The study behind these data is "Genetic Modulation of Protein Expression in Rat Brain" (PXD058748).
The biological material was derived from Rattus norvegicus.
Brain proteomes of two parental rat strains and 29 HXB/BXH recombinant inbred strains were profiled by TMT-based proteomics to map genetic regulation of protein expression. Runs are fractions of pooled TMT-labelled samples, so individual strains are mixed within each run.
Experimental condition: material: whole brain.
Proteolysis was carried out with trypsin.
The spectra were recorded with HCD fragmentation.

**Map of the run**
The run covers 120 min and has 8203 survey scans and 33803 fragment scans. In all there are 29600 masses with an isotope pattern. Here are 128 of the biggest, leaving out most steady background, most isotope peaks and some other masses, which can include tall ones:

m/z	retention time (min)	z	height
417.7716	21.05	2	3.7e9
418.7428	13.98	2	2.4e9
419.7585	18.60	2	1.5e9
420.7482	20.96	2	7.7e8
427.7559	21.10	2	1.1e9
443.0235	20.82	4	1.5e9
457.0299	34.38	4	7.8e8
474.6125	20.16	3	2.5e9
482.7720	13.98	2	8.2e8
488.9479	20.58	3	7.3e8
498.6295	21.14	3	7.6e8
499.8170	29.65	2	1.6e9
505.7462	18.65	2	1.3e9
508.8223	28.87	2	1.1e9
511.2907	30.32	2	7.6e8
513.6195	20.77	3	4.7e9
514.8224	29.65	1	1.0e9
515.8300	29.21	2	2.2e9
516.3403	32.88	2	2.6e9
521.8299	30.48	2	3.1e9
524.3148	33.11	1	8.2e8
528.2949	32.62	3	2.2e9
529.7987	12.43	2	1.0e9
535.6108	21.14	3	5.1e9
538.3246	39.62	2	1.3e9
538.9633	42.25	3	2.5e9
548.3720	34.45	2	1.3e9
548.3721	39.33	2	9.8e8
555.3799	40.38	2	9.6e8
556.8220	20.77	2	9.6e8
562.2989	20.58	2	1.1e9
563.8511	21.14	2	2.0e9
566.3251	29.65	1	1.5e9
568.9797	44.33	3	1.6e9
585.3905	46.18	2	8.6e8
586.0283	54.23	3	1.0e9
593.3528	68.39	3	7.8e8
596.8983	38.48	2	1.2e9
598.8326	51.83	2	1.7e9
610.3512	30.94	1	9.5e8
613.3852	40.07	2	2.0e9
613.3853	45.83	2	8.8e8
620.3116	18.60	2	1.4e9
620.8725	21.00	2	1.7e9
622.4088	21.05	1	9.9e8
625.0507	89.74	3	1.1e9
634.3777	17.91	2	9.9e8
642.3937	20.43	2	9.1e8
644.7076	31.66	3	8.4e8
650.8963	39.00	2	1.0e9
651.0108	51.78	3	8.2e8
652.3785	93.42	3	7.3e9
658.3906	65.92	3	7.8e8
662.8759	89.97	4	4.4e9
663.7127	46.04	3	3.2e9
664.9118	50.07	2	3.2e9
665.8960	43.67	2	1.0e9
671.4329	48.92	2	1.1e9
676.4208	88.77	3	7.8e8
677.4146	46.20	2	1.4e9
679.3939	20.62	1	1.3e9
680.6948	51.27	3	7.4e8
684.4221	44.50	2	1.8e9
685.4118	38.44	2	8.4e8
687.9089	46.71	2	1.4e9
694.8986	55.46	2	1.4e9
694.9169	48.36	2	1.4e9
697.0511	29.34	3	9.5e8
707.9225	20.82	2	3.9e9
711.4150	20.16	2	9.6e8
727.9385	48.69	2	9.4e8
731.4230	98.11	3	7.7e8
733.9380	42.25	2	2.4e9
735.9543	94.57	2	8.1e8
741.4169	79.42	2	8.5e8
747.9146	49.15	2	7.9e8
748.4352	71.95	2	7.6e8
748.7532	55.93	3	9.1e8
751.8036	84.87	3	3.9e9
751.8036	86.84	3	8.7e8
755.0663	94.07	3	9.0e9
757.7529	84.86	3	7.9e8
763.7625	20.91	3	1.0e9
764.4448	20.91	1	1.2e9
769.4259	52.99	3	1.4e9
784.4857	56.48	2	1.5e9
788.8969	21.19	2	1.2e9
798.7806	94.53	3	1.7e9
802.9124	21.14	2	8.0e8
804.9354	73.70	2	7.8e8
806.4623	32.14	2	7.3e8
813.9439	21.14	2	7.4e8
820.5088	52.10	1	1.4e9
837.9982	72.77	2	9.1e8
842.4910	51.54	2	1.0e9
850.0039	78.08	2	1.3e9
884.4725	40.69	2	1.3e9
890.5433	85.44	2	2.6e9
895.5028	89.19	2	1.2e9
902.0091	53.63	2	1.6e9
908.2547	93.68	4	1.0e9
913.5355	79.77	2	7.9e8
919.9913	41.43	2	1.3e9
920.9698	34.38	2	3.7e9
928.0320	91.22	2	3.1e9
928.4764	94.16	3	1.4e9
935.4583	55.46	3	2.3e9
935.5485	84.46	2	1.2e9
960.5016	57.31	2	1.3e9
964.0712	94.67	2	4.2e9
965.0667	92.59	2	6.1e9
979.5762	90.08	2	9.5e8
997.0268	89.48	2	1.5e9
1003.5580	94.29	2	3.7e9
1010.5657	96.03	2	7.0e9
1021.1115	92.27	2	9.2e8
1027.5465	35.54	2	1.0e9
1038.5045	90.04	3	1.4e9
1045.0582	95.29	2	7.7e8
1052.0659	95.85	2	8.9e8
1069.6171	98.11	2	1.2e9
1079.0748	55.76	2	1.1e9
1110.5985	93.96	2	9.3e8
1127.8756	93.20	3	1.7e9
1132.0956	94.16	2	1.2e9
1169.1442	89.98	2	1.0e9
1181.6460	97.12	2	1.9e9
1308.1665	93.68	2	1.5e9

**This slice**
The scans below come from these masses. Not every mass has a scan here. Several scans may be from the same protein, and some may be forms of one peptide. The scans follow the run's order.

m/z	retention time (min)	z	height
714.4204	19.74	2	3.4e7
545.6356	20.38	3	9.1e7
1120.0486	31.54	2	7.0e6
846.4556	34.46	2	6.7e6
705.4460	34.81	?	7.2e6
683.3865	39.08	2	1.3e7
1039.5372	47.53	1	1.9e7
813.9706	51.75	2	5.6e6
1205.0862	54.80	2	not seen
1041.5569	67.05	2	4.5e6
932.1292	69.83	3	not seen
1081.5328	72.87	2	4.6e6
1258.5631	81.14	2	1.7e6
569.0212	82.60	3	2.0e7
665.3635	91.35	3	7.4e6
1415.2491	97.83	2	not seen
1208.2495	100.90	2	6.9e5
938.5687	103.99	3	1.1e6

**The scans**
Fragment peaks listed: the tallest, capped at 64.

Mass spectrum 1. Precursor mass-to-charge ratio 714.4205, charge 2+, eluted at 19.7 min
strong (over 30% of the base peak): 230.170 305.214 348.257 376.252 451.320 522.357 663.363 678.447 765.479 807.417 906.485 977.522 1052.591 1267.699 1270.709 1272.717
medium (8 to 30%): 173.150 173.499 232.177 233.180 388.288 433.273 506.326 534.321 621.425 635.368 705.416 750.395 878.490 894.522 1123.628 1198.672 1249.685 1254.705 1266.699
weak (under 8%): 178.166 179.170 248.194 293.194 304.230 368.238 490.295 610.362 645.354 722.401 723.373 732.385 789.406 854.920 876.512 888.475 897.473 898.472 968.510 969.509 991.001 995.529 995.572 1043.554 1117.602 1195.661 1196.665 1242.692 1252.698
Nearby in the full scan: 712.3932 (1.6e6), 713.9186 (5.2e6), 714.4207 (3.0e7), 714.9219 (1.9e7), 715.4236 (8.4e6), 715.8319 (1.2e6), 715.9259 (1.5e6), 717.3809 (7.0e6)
Likeliest peptide: (+304.21)-AGTESGVAK(+304.21)
P(correct): 0.99
Interpreted peaks: 305.214 [tag ion] | 348.257 [a1] | 376.252 [b1] | 433.273 [b2] | 451.320 [y1] | 506.326 [a3] | 522.357 [y2] | 534.321 [b3] | 621.425 [y3] | 635.368 [a4] | 645.354 [b4-18] | 663.363 [b4] | 678.447 [y4] | 705.416 [precursor-18^2] | 722.401 [a5] | 732.385 [b5-18] | 750.395 [b5] | 765.479 [y5] | 789.406 [b6-18] | 807.417 [b6] | 876.512 [y6-18] | 878.490 [a7] | 888.475 [b7-18] | 894.522 [y6] | 906.485 [b7] | 977.522 [b8] | 995.572 [y7] | 1052.591 [y8]

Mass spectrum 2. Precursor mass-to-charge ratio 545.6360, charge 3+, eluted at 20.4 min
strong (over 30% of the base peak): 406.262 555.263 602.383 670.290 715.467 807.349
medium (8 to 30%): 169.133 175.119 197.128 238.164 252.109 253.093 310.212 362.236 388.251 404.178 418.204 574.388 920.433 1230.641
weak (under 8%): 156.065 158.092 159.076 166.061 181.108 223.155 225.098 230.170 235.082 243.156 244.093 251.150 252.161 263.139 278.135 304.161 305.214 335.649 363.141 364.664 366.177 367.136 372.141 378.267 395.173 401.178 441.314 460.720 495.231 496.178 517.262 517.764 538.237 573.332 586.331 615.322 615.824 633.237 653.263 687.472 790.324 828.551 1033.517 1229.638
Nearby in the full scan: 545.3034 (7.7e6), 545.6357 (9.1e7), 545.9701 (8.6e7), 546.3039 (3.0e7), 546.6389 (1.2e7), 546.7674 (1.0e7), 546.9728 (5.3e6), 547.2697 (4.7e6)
Likeliest peptide: (+304.21)-TPVLLHDHNER
P(correct): 0.99
Interpreted peaks: 158.092 [y1-17] | 169.133 [internal PV-28] | 175.119 [y1] | 197.128 [internal PV] | 223.155 [internal LH-28] | 225.098 [internal HD-28] | 244.093 [internal NE] | 251.150 [internal LH] | 252.109 [internal HN] | 253.093 [internal HD] | 278.135 [y4^2] | 304.161 [y2] | 305.214 [tag ion] | 310.212 [internal PVL] | 335.649 [y5^2] | 366.177 [internal LHD] | 367.136 [internal DHN] | 378.267 [a1] | 395.173 [y6-18^2] | 401.178 [y3-17] | 404.178 [y6^2] | 406.262 [b1] | 418.204 [y3] | 460.720 [y7^2] | 496.178 [internal DHNE] | 517.262 [y8^2] | 538.237 [y4-17] | 555.263 [y4] | 574.388 [a3] | 602.383 [b3] | 615.322 [y10^2] | 653.263 [y5-17] | 670.290 [y5] | 687.472 [a4] | 715.467 [b4] | 790.324 [y6-17] | 807.349 [y6] | 828.551 [b5] | 920.433 [y7] | 1033.517 [y8] | 1229.638 [y10] | 1230.641 [y10+i]

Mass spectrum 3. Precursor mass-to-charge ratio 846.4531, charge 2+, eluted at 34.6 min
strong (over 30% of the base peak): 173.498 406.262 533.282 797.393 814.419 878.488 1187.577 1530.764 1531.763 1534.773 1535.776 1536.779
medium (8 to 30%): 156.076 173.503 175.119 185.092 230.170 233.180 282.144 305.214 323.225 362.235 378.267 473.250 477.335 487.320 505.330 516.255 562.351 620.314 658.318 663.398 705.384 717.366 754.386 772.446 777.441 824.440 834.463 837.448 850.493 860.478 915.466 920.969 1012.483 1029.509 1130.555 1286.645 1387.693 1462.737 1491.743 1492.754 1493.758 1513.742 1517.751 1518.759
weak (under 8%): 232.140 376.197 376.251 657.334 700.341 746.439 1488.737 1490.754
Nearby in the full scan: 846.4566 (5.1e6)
Likeliest peptide: (+304.21)-TVGTNTPPSPGFGR
P(correct): 0.99
Interpreted peaks: 175.119 [y1] | 185.092 [internal PS] | 232.140 [y2] | 282.144 [internal PPS] | 305.214 [tag ion] | 378.267 [a1] | 406.262 [b1] | 477.335 [a2] | 487.320 [b2-18] | 505.330 [b2] | 516.255 [y5-17] | 533.282 [y5] | 562.351 [b3] | 620.314 [y6] | 663.398 [b4] | 700.341 [y7-17] | 717.366 [y7] | 777.441 [b5] | 797.393 [y8-17] | 814.419 [y8] | 837.448 [precursor-18^2] | 850.493 [a6] | 860.478 [b6-18] | 878.488 [b6] | 915.466 [y9] | 1012.483 [y10-17] | 1029.509 [y10] | 1130.555 [y11] | 1187.577 [y12] | 1286.645 [y13]

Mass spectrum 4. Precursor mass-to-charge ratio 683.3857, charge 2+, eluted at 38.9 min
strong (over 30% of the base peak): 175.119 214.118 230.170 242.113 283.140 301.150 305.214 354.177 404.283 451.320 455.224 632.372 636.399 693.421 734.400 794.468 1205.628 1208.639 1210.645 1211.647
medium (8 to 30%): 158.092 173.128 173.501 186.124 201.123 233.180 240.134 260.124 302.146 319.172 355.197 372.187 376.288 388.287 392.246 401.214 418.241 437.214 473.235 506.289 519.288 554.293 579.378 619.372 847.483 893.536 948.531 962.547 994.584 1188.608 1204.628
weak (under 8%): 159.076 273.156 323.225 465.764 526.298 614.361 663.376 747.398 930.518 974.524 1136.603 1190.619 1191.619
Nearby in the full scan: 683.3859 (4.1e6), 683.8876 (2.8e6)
Likeliest peptide: (+304.21)-SNLDITVGSR
P(correct): 0.99
Interpreted peaks: 158.092 [y1-17] | 175.119 [y1] | 302.146 [y3-17] | 305.214 [tag ion] | 319.172 [y3] | 392.246 [b1] | 401.214 [y4-17] | 418.241 [y4] | 506.289 [b2] | 519.288 [y5] | 614.361 [y6-18] | 619.372 [b3] | 632.372 [y6] | 734.400 [b4] | 747.398 [y7] | 847.483 [b5] | 930.518 [b6-18] | 948.531 [b6] | 974.524 [y9]

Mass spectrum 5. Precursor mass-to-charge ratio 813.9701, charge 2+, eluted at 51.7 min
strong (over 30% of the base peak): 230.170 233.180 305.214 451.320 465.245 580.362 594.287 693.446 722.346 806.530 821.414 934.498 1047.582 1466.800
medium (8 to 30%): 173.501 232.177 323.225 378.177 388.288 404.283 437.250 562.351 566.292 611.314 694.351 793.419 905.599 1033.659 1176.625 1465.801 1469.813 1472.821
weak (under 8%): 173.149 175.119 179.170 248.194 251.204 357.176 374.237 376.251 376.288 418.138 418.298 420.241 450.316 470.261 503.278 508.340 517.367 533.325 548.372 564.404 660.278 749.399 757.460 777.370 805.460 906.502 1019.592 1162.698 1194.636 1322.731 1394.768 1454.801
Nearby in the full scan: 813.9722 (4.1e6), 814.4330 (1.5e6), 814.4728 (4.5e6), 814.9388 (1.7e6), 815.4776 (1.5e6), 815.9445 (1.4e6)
Likeliest peptide: (+304.21)-C(+57.02)EQVLIEK(+304.21)
P(correct): 0.99
Interpreted peaks: 305.214 [tag ion] | 357.176 [internal EQV] | 437.250 [a1] | 451.320 [y1] | 465.245 [b1] | 470.261 [internal EQVL] | 562.351 [y2-18] | 566.292 [a2] | 580.362 [y2] | 594.287 [b2] | 693.446 [y3] | 694.351 [a3] | 722.346 [b3] | 793.419 [a4] | 805.460 [precursor-17^2] | 806.530 [y4] | 821.414 [b4] | 905.599 [y5] | 906.502 [a5] | 934.498 [b5] | 1019.592 [a6] | 1033.659 [y6] | 1047.582 [b6] | 1162.698 [y7] | 1176.625 [b7]

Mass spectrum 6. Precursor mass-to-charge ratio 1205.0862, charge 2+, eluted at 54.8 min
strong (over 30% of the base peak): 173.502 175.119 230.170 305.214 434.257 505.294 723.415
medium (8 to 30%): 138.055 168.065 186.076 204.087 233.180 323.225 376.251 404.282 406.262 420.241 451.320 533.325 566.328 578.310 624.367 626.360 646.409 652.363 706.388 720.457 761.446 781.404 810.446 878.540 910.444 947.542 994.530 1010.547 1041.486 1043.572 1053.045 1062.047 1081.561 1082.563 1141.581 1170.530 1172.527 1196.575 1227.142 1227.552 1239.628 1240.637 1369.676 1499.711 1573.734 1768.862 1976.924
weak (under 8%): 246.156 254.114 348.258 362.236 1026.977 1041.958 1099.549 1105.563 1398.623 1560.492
Likeliest peptide: (+304.21)-EAFEEMEGTSPSSPPPSVAR
P(correct): 0.99
Interpreted peaks: 175.119 [y1] | 246.156 [y2] | 305.214 [tag ion] | 406.262 [a1] | 434.257 [b1] | 505.294 [b2] | 624.367 [a3] | 626.360 [y6] | 652.363 [b3] | 706.388 [y7-17] | 723.415 [y7] | 781.404 [b4] | 810.446 [y8] | 910.444 [b5] | 994.530 [y10] | 1041.486 [b6] | 1081.561 [y11] | 1170.530 [b7] | 1196.575 [precursor-17^2] | 1227.552 [b8] | 1239.628 [y13] | 1499.711 [y15]

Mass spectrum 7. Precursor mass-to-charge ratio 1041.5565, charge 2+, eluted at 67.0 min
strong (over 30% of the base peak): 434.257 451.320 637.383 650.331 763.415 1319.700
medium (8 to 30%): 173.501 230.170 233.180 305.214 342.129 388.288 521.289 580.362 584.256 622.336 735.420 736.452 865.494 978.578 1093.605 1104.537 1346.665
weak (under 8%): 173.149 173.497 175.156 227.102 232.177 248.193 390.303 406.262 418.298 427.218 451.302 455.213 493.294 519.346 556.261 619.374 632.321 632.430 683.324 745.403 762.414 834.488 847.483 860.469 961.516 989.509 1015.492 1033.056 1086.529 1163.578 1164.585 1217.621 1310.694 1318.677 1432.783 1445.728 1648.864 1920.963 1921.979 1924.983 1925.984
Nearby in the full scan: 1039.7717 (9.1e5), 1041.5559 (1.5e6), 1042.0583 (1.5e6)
Likeliest peptide: (+304.21)-ESELPEDLEVGEK(+304.21)
P(correct): 0.99
Interpreted peaks: 227.102 [internal PE] | 305.214 [tag ion] | 342.129 [internal PED] | 406.262 [a1] | 427.218 [internal SELP] | 434.257 [b1] | 451.320 [y1] | 455.213 [internal LPED] | 493.294 [a2] | 521.289 [b2] | 580.362 [y2] | 584.256 [internal PEDLE] | 619.374 [y3-18] | 622.336 [a3] | 632.321 [b3-18] | 637.383 [y3] | 650.331 [b3] | 683.324 [internal PEDLEV] | 735.420 [a4] | 736.452 [y4] | 745.403 [b4-18] | 763.415 [b4] | 847.483 [y5-18] | 860.469 [b5] | 865.494 [y5] | 961.516 [a6] | 978.578 [y6] | 989.509 [b6] | 1086.529 [b7-18] | 1093.605 [y7] | 1104.537 [b7] | 1217.621 [b8] | 1318.677 [a9] | 1319.700 [y9] | 1346.665 [b9] | 1432.783 [y10] | 1445.728 [b10] | 1648.864 [y12]

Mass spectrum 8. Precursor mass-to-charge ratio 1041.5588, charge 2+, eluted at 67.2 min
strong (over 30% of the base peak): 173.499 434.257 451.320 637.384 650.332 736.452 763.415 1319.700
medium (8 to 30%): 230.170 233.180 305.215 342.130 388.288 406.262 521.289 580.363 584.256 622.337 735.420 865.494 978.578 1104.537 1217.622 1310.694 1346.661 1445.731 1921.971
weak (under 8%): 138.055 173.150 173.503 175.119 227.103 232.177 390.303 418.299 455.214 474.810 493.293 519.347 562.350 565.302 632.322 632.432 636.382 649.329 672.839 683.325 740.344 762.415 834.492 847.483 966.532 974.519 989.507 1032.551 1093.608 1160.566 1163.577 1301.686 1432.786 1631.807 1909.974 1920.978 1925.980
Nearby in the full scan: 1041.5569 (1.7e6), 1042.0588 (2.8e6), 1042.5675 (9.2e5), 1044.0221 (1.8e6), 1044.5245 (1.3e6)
The same precursor as scan 7 and at about the same time. Recurring here: that scan's y2, y3, y4, y5, y6, y7, y9 and y10.
Likeliest peptide: (+304.21)-ESELPEDLEVGEK(+304.21)
P(correct): 0.99
Interpreted peaks: 227.103 [internal PE] | 305.215 [tag ion] | 342.130 [internal PED] | 406.262 [a1] | 434.257 [b1] | 451.320 [y1] | 455.214 [internal LPED] | 493.293 [a2] | 521.289 [b2] | 562.350 [y2-18] | 580.363 [y2] | 584.256 [internal PEDLE] | 622.337 [a3] | 632.322 [b3-18] | 637.384 [y3] | 650.332 [b3] | 683.325 [internal PEDLEV] | 735.420 [a4] | 736.452 [y4] | 763.415 [b4] | 847.483 [y5-18] | 865.494 [y5] | 978.578 [y6] | 989.507 [b6] | 1032.551 [precursor-18^2] | 1093.608 [y7] | 1104.537 [b7] | 1217.622 [b8] | 1301.686 [y9-18] | 1319.700 [y9] | 1346.661 [b9] | 1432.786 [y10] | 1445.731 [b10] | 1631.807 [b12]

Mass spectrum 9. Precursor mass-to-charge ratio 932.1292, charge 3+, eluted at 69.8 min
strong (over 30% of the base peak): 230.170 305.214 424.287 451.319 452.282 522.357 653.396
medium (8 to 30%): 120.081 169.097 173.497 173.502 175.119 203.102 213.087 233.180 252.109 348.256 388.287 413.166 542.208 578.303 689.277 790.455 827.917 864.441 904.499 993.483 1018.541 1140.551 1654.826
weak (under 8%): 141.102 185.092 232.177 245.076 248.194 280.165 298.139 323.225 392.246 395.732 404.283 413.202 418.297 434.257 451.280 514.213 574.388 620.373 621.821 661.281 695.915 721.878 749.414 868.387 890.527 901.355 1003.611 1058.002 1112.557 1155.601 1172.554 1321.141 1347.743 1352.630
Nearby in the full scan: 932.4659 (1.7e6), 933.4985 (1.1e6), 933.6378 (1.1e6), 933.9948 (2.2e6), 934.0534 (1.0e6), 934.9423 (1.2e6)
Likeliest peptide: (+304.21)-FPAEDEFPDLSSHNNHMAK(+304.21)
P(correct): 0.99
Interpreted peaks: 120.081 [Imm-F] | 141.102 [internal PA-28] | 169.097 [internal PA] | 185.092 [internal PD-28] | 213.087 [internal PD] | 245.076 [internal ED] | 252.109 [internal HN] | 298.139 [internal PAE] | 305.214 [tag ion] | 395.732 [y4^2] | 413.166 [internal PAED] | 413.202 [internal PDLS] | 424.287 [a1] | 451.319 [y1] | 452.282 [b1] | 522.357 [y2] | 542.208 [internal PAEDE] | 578.303 [y7^2] | 620.373 [b3] | 621.821 [y8^2] | 653.396 [y3] | 689.277 [internal PAEDEF] | 721.878 [y10^2] | 749.414 [b4] | 790.455 [y4] | 827.917 [y12^2] | 864.441 [b5] | 904.499 [y5] | 993.483 [b6] | 1018.541 [y6] | 1112.557 [a7] | 1140.551 [b7] | 1155.601 [y7] | 1352.630 [b9] | 1654.826 [y12]

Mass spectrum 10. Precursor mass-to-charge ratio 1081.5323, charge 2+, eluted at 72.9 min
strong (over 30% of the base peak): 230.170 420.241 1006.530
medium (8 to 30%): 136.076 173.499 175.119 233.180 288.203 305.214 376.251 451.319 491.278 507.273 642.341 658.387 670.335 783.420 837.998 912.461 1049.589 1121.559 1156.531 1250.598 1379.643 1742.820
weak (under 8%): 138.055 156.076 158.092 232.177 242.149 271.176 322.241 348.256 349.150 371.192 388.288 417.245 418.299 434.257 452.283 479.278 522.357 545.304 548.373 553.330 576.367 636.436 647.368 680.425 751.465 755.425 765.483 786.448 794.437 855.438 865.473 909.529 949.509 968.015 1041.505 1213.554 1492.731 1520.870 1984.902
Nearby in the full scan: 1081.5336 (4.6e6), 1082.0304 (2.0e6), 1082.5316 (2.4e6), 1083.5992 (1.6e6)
Likeliest peptide: (+304.21)-DSYLEEDGYQLQELR
P(correct): 0.99
Interpreted peaks: 136.076 [Imm-Y] | 158.092 [y1-17] | 175.119 [y1] | 242.149 [internal QL] | 271.176 [y2-17] | 288.203 [y2] | 305.214 [tag ion] | 349.150 [internal GYQ] | 371.192 [internal LQE] | 417.245 [y3] | 420.241 [b1] | 479.278 [a2] | 507.273 [b2] | 545.304 [y4] | 642.341 [a3] | 658.387 [y5] | 670.335 [b3] | 755.425 [a4] | 783.420 [b4] | 786.448 [y6] | 912.461 [b5] | 949.509 [y7] | 1006.530 [y8] | 1041.505 [b6] | 1121.559 [y9] | 1156.531 [b7] | 1213.554 [b8] | 1250.598 [y10] | 1379.643 [y11] | 1492.731 [y12] | 1742.820 [y14]

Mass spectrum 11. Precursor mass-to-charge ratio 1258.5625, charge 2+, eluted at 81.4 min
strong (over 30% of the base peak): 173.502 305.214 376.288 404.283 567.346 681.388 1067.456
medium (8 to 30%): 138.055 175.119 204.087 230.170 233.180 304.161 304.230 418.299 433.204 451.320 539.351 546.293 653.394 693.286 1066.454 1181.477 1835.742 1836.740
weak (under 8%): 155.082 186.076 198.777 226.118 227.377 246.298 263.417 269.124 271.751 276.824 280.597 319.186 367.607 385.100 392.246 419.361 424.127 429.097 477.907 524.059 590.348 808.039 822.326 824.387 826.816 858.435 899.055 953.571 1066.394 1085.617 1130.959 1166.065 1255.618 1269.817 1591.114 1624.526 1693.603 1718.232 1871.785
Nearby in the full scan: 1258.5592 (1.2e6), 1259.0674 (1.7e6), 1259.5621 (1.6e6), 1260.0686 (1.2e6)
Likeliest peptide: (+304.21)-VYNPQNAEDDMIEMEEER
P(correct): 0.99
Interpreted peaks: 175.119 [y1] | 226.118 [internal PQ] | 304.161 [y2] | 305.214 [tag ion] | 376.288 [a1] | 404.283 [b1] | 433.204 [y3] | 539.351 [a2] | 567.346 [b2] | 653.394 [a3] | 681.388 [b3] | 693.286 [y5] | 822.326 [y6] | 1066.454 [y8] | 1181.477 [y9] | 1835.742 [y15] | 1836.740 [y15+i]

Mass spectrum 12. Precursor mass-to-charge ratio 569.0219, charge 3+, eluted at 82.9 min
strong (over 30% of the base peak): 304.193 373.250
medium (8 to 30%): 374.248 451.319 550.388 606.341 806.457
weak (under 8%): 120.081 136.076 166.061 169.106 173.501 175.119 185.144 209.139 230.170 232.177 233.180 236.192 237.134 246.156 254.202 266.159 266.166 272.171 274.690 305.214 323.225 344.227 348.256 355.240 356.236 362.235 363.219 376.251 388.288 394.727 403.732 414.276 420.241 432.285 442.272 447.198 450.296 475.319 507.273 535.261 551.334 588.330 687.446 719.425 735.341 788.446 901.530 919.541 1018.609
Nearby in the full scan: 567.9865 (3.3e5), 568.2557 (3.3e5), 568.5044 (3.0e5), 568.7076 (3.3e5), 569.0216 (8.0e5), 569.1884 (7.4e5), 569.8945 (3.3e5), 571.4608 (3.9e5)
Likeliest peptide: (+304.21)-DSVLSLVHVK(+304.21)
P(correct): 0.99
Interpreted peaks: 305.214 [tag ion] | 344.227 [y3^2] | 420.241 [b1] | 451.319 [y1] | 507.273 [b2] | 550.388 [y2] | 588.330 [b3-18] | 606.341 [b3] | 687.446 [y3] | 719.425 [b4] | 788.446 [b5-18] | 806.457 [b5] | 901.530 [b6-18] | 919.541 [b6] | 1018.609 [b7]

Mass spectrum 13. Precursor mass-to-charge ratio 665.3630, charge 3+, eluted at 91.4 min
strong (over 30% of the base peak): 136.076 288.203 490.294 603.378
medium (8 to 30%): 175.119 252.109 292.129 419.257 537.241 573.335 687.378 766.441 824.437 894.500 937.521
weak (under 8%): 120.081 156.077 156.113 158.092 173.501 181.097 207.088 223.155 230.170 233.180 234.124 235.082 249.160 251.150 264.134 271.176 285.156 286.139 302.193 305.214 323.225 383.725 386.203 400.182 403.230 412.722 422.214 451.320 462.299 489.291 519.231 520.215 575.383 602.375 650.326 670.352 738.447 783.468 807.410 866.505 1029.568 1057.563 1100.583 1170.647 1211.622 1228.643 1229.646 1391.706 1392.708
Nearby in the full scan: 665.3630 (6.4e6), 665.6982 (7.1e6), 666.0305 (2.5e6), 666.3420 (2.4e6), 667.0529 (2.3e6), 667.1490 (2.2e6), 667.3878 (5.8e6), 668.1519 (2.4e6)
Likeliest peptide: (+304.21)-NALYQYLHNGLDLR
P(correct): 0.99
Interpreted peaks: 136.076 [Imm-Y] | 158.092 [y1-17] | 175.119 [y1] | 223.155 [internal LH-28] | 251.150 [internal LH] | 252.109 [internal HN] | 264.134 [internal YQ-28] | 271.176 [y2-17] | 285.156 [internal NGL] | 286.139 [internal GLD] | 288.203 [y2] | 292.129 [internal YQ] | 305.214 [tag ion] | 386.203 [y3-17] | 400.182 [internal NGLD] | 403.230 [y3] | 412.722 [y7^2] | 419.257 [b1] | 422.214 [internal LHNG] | 462.299 [a2] | 490.294 [b2] | 573.335 [y5] | 575.383 [a3] | 603.378 [b3] | 670.352 [y6-17] | 687.378 [y6] | 738.447 [a4] | 766.441 [b4] | 807.410 [y7-17] | 824.437 [y7] | 866.505 [a5] | 894.500 [b5] | 937.521 [y8] | 1029.568 [a6] | 1057.563 [b6] | 1100.583 [y9] | 1170.647 [b7] | 1211.622 [y10-17] | 1228.643 [y10] | 1229.646 [y10+i] | 1391.706 [y11] | 1392.708 [y11+i]

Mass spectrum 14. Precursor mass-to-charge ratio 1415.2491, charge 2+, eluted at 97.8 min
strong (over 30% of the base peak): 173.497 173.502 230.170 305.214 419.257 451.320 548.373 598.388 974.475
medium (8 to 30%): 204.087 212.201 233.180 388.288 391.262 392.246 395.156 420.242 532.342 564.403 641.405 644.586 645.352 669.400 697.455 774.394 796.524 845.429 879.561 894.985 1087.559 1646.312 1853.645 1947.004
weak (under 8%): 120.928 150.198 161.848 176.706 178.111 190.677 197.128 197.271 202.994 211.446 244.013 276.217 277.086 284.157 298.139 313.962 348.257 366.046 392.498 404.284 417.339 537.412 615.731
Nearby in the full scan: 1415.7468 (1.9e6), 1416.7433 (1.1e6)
Likeliest peptide: (+304.21)-NPEEAELEDTLNQVM(+15.99)VVFK(+304.21)
P(correct): 0.99
Interpreted peaks: 305.214 [tag ion] | 391.262 [a1] | 419.257 [b1] | 451.320 [y1] | 598.388 [y2] | 645.352 [b3] | 697.455 [y3] | 774.394 [b4] | 796.524 [y4] | 845.429 [b5] | 879.561 [y5-64] | 974.475 [b6] | 1087.559 [b7]

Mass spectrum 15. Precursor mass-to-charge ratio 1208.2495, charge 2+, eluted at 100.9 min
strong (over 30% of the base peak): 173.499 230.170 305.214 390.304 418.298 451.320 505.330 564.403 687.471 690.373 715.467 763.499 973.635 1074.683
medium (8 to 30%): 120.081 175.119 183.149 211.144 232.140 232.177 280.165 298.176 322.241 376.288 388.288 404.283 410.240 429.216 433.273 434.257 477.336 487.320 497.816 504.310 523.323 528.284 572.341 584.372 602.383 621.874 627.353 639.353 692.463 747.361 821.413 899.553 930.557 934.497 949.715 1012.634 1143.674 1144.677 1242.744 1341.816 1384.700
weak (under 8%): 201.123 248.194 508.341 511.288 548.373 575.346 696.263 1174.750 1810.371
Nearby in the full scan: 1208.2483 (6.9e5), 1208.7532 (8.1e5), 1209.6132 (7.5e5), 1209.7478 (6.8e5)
Likeliest peptide: (+304.21)-LSPLPSLMVVTPLAQIK(+304.21)
P(correct): 0.99
Interpreted peaks: 183.149 [internal PL-28] | 201.123 [internal SL] | 211.144 [internal PL] | 280.165 [internal SPL-18] | 298.176 [internal SPL] | 305.214 [tag ion] | 390.304 [a1] | 410.240 [internal PLAQ] | 418.298 [b1] | 429.216 [internal PSLM] | 451.320 [y1] | 477.336 [a2] | 487.320 [b2-18] | 505.330 [b2] | 523.323 [internal PLAQI] | 528.284 [internal PSLMV] | 564.403 [y2] | 584.372 [b3-18] | 602.383 [b3] | 627.353 [internal PSLMVV] | 639.353 [internal PLPSLM] | 687.471 [a4] | 692.463 [y3] | 715.467 [b4] | 763.499 [y4] | 899.553 [b6] | 973.635 [y6] | 1012.634 [b7] | 1074.683 [y7] | 1143.674 [b8] | 1144.677 [b8+i] | 1242.744 [b9] | 1341.816 [b10]

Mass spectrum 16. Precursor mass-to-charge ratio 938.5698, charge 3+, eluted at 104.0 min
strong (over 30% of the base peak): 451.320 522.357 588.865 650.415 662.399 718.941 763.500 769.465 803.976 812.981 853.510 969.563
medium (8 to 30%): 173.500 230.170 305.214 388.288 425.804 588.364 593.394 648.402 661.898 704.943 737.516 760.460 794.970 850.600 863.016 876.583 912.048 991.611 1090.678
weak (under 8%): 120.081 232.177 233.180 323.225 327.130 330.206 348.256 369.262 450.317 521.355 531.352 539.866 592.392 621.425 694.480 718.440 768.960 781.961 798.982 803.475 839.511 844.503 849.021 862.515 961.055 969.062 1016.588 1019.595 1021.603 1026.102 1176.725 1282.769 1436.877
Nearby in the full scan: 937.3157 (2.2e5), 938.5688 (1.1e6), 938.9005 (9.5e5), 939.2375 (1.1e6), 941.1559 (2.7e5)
Likeliest peptide: (+304.21)-K(+304.21)LPNDFLTSVVDLIGAAK(+304.21)
P(correct): 0.99
Interpreted peaks: 120.081 [Imm-F] | 305.214 [tag ion] | 327.130 [internal PND] | 369.262 [b1^2] | 425.804 [b2^2] | 451.320 [y1] | 522.357 [y2] | 531.352 [b4^2] | 588.865 [b5^2] | 593.394 [y3] | 650.415 [y4] | 662.399 [b6^2] | 718.941 [b7^2] | 737.516 [b1] | 760.460 [b8-18^2] | 763.500 [y5] | 769.465 [b8^2] | 803.976 [b9-18^2] | 812.981 [b9^2] | 850.600 [b2] | 853.510 [b10-18^2] | 862.515 [b10^2] | 863.016 [b10^2+i] | 876.583 [y6] | 912.048 [b11^2] | 961.055 [b12-17^2] | 969.563 [b12^2] | 991.611 [y7] | 1026.102 [b13^2] | 1090.678 [y8] | 1176.725 [b5] | 1436.877 [b7]

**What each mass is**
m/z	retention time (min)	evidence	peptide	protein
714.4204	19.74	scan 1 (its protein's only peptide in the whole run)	(+304.21)-AGTESGVAK(+304.21)	Slc12a2 (rests on one peptide)
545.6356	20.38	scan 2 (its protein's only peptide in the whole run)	(+304.21)-TPVLLHDHNER	Acy1a (or a close relative) (rests on one peptide)
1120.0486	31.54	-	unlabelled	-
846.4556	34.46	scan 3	(+304.21)-TVGTNTPPSPGFGR	Tns1
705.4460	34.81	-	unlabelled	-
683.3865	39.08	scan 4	(+304.21)-SNLDITVGSR	Pi4ka
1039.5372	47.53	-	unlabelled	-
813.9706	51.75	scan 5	(+304.21)-C(+57.02)EQVLIEK(+304.21)	Cul1
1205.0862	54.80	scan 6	(+304.21)-EAFEEMEGTSPSSPPPSVAR	Tns1
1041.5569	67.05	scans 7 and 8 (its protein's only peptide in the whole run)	(+304.21)-ESELPEDLEVGEK(+304.21)	Ubr2 (rests on one peptide)
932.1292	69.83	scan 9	(+304.21)-FPAEDEFPDLSSHNNHMAK(+304.21)	Ckb
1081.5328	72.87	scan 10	(+304.21)-DSYLEEDGYQLQELR	Mtcl1
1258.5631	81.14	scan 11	(+304.21)-VYNPQNAEDDMIEMEEER	Nucb2
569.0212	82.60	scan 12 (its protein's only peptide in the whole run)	(+304.21)-DSVLSLVHVK(+304.21)	Mapk8ip3 (rests on one peptide)
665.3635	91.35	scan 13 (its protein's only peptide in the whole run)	(+304.21)-NALYQYLHNGLDLR	Ip6k1 (rests on one peptide)
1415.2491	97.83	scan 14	(+304.21)-NPEEAELEDTLNQVM(+15.99)VVFK(+304.21)	Cul1
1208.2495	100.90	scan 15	(+304.21)-LSPLPSLMVVTPLAQIK(+304.21)	Bcas3
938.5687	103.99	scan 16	(+304.21)-K(+304.21)LPNDFLTSVVDLIGAAK(+304.21)	Cnksr2

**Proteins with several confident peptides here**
- Scans 3 and 6: 2 peptides of Tensin 1 (Tns1, A0A8I6A656). These scans cover residues 1153-1172 and 1364-1377 of its 1916 residues.
- Scans 5 and 14: 2 peptides of Cullin-1 (Cul1, A0A8I5Y0H0). These scans cover residues 291-298 and 436-454 of its 777 residues.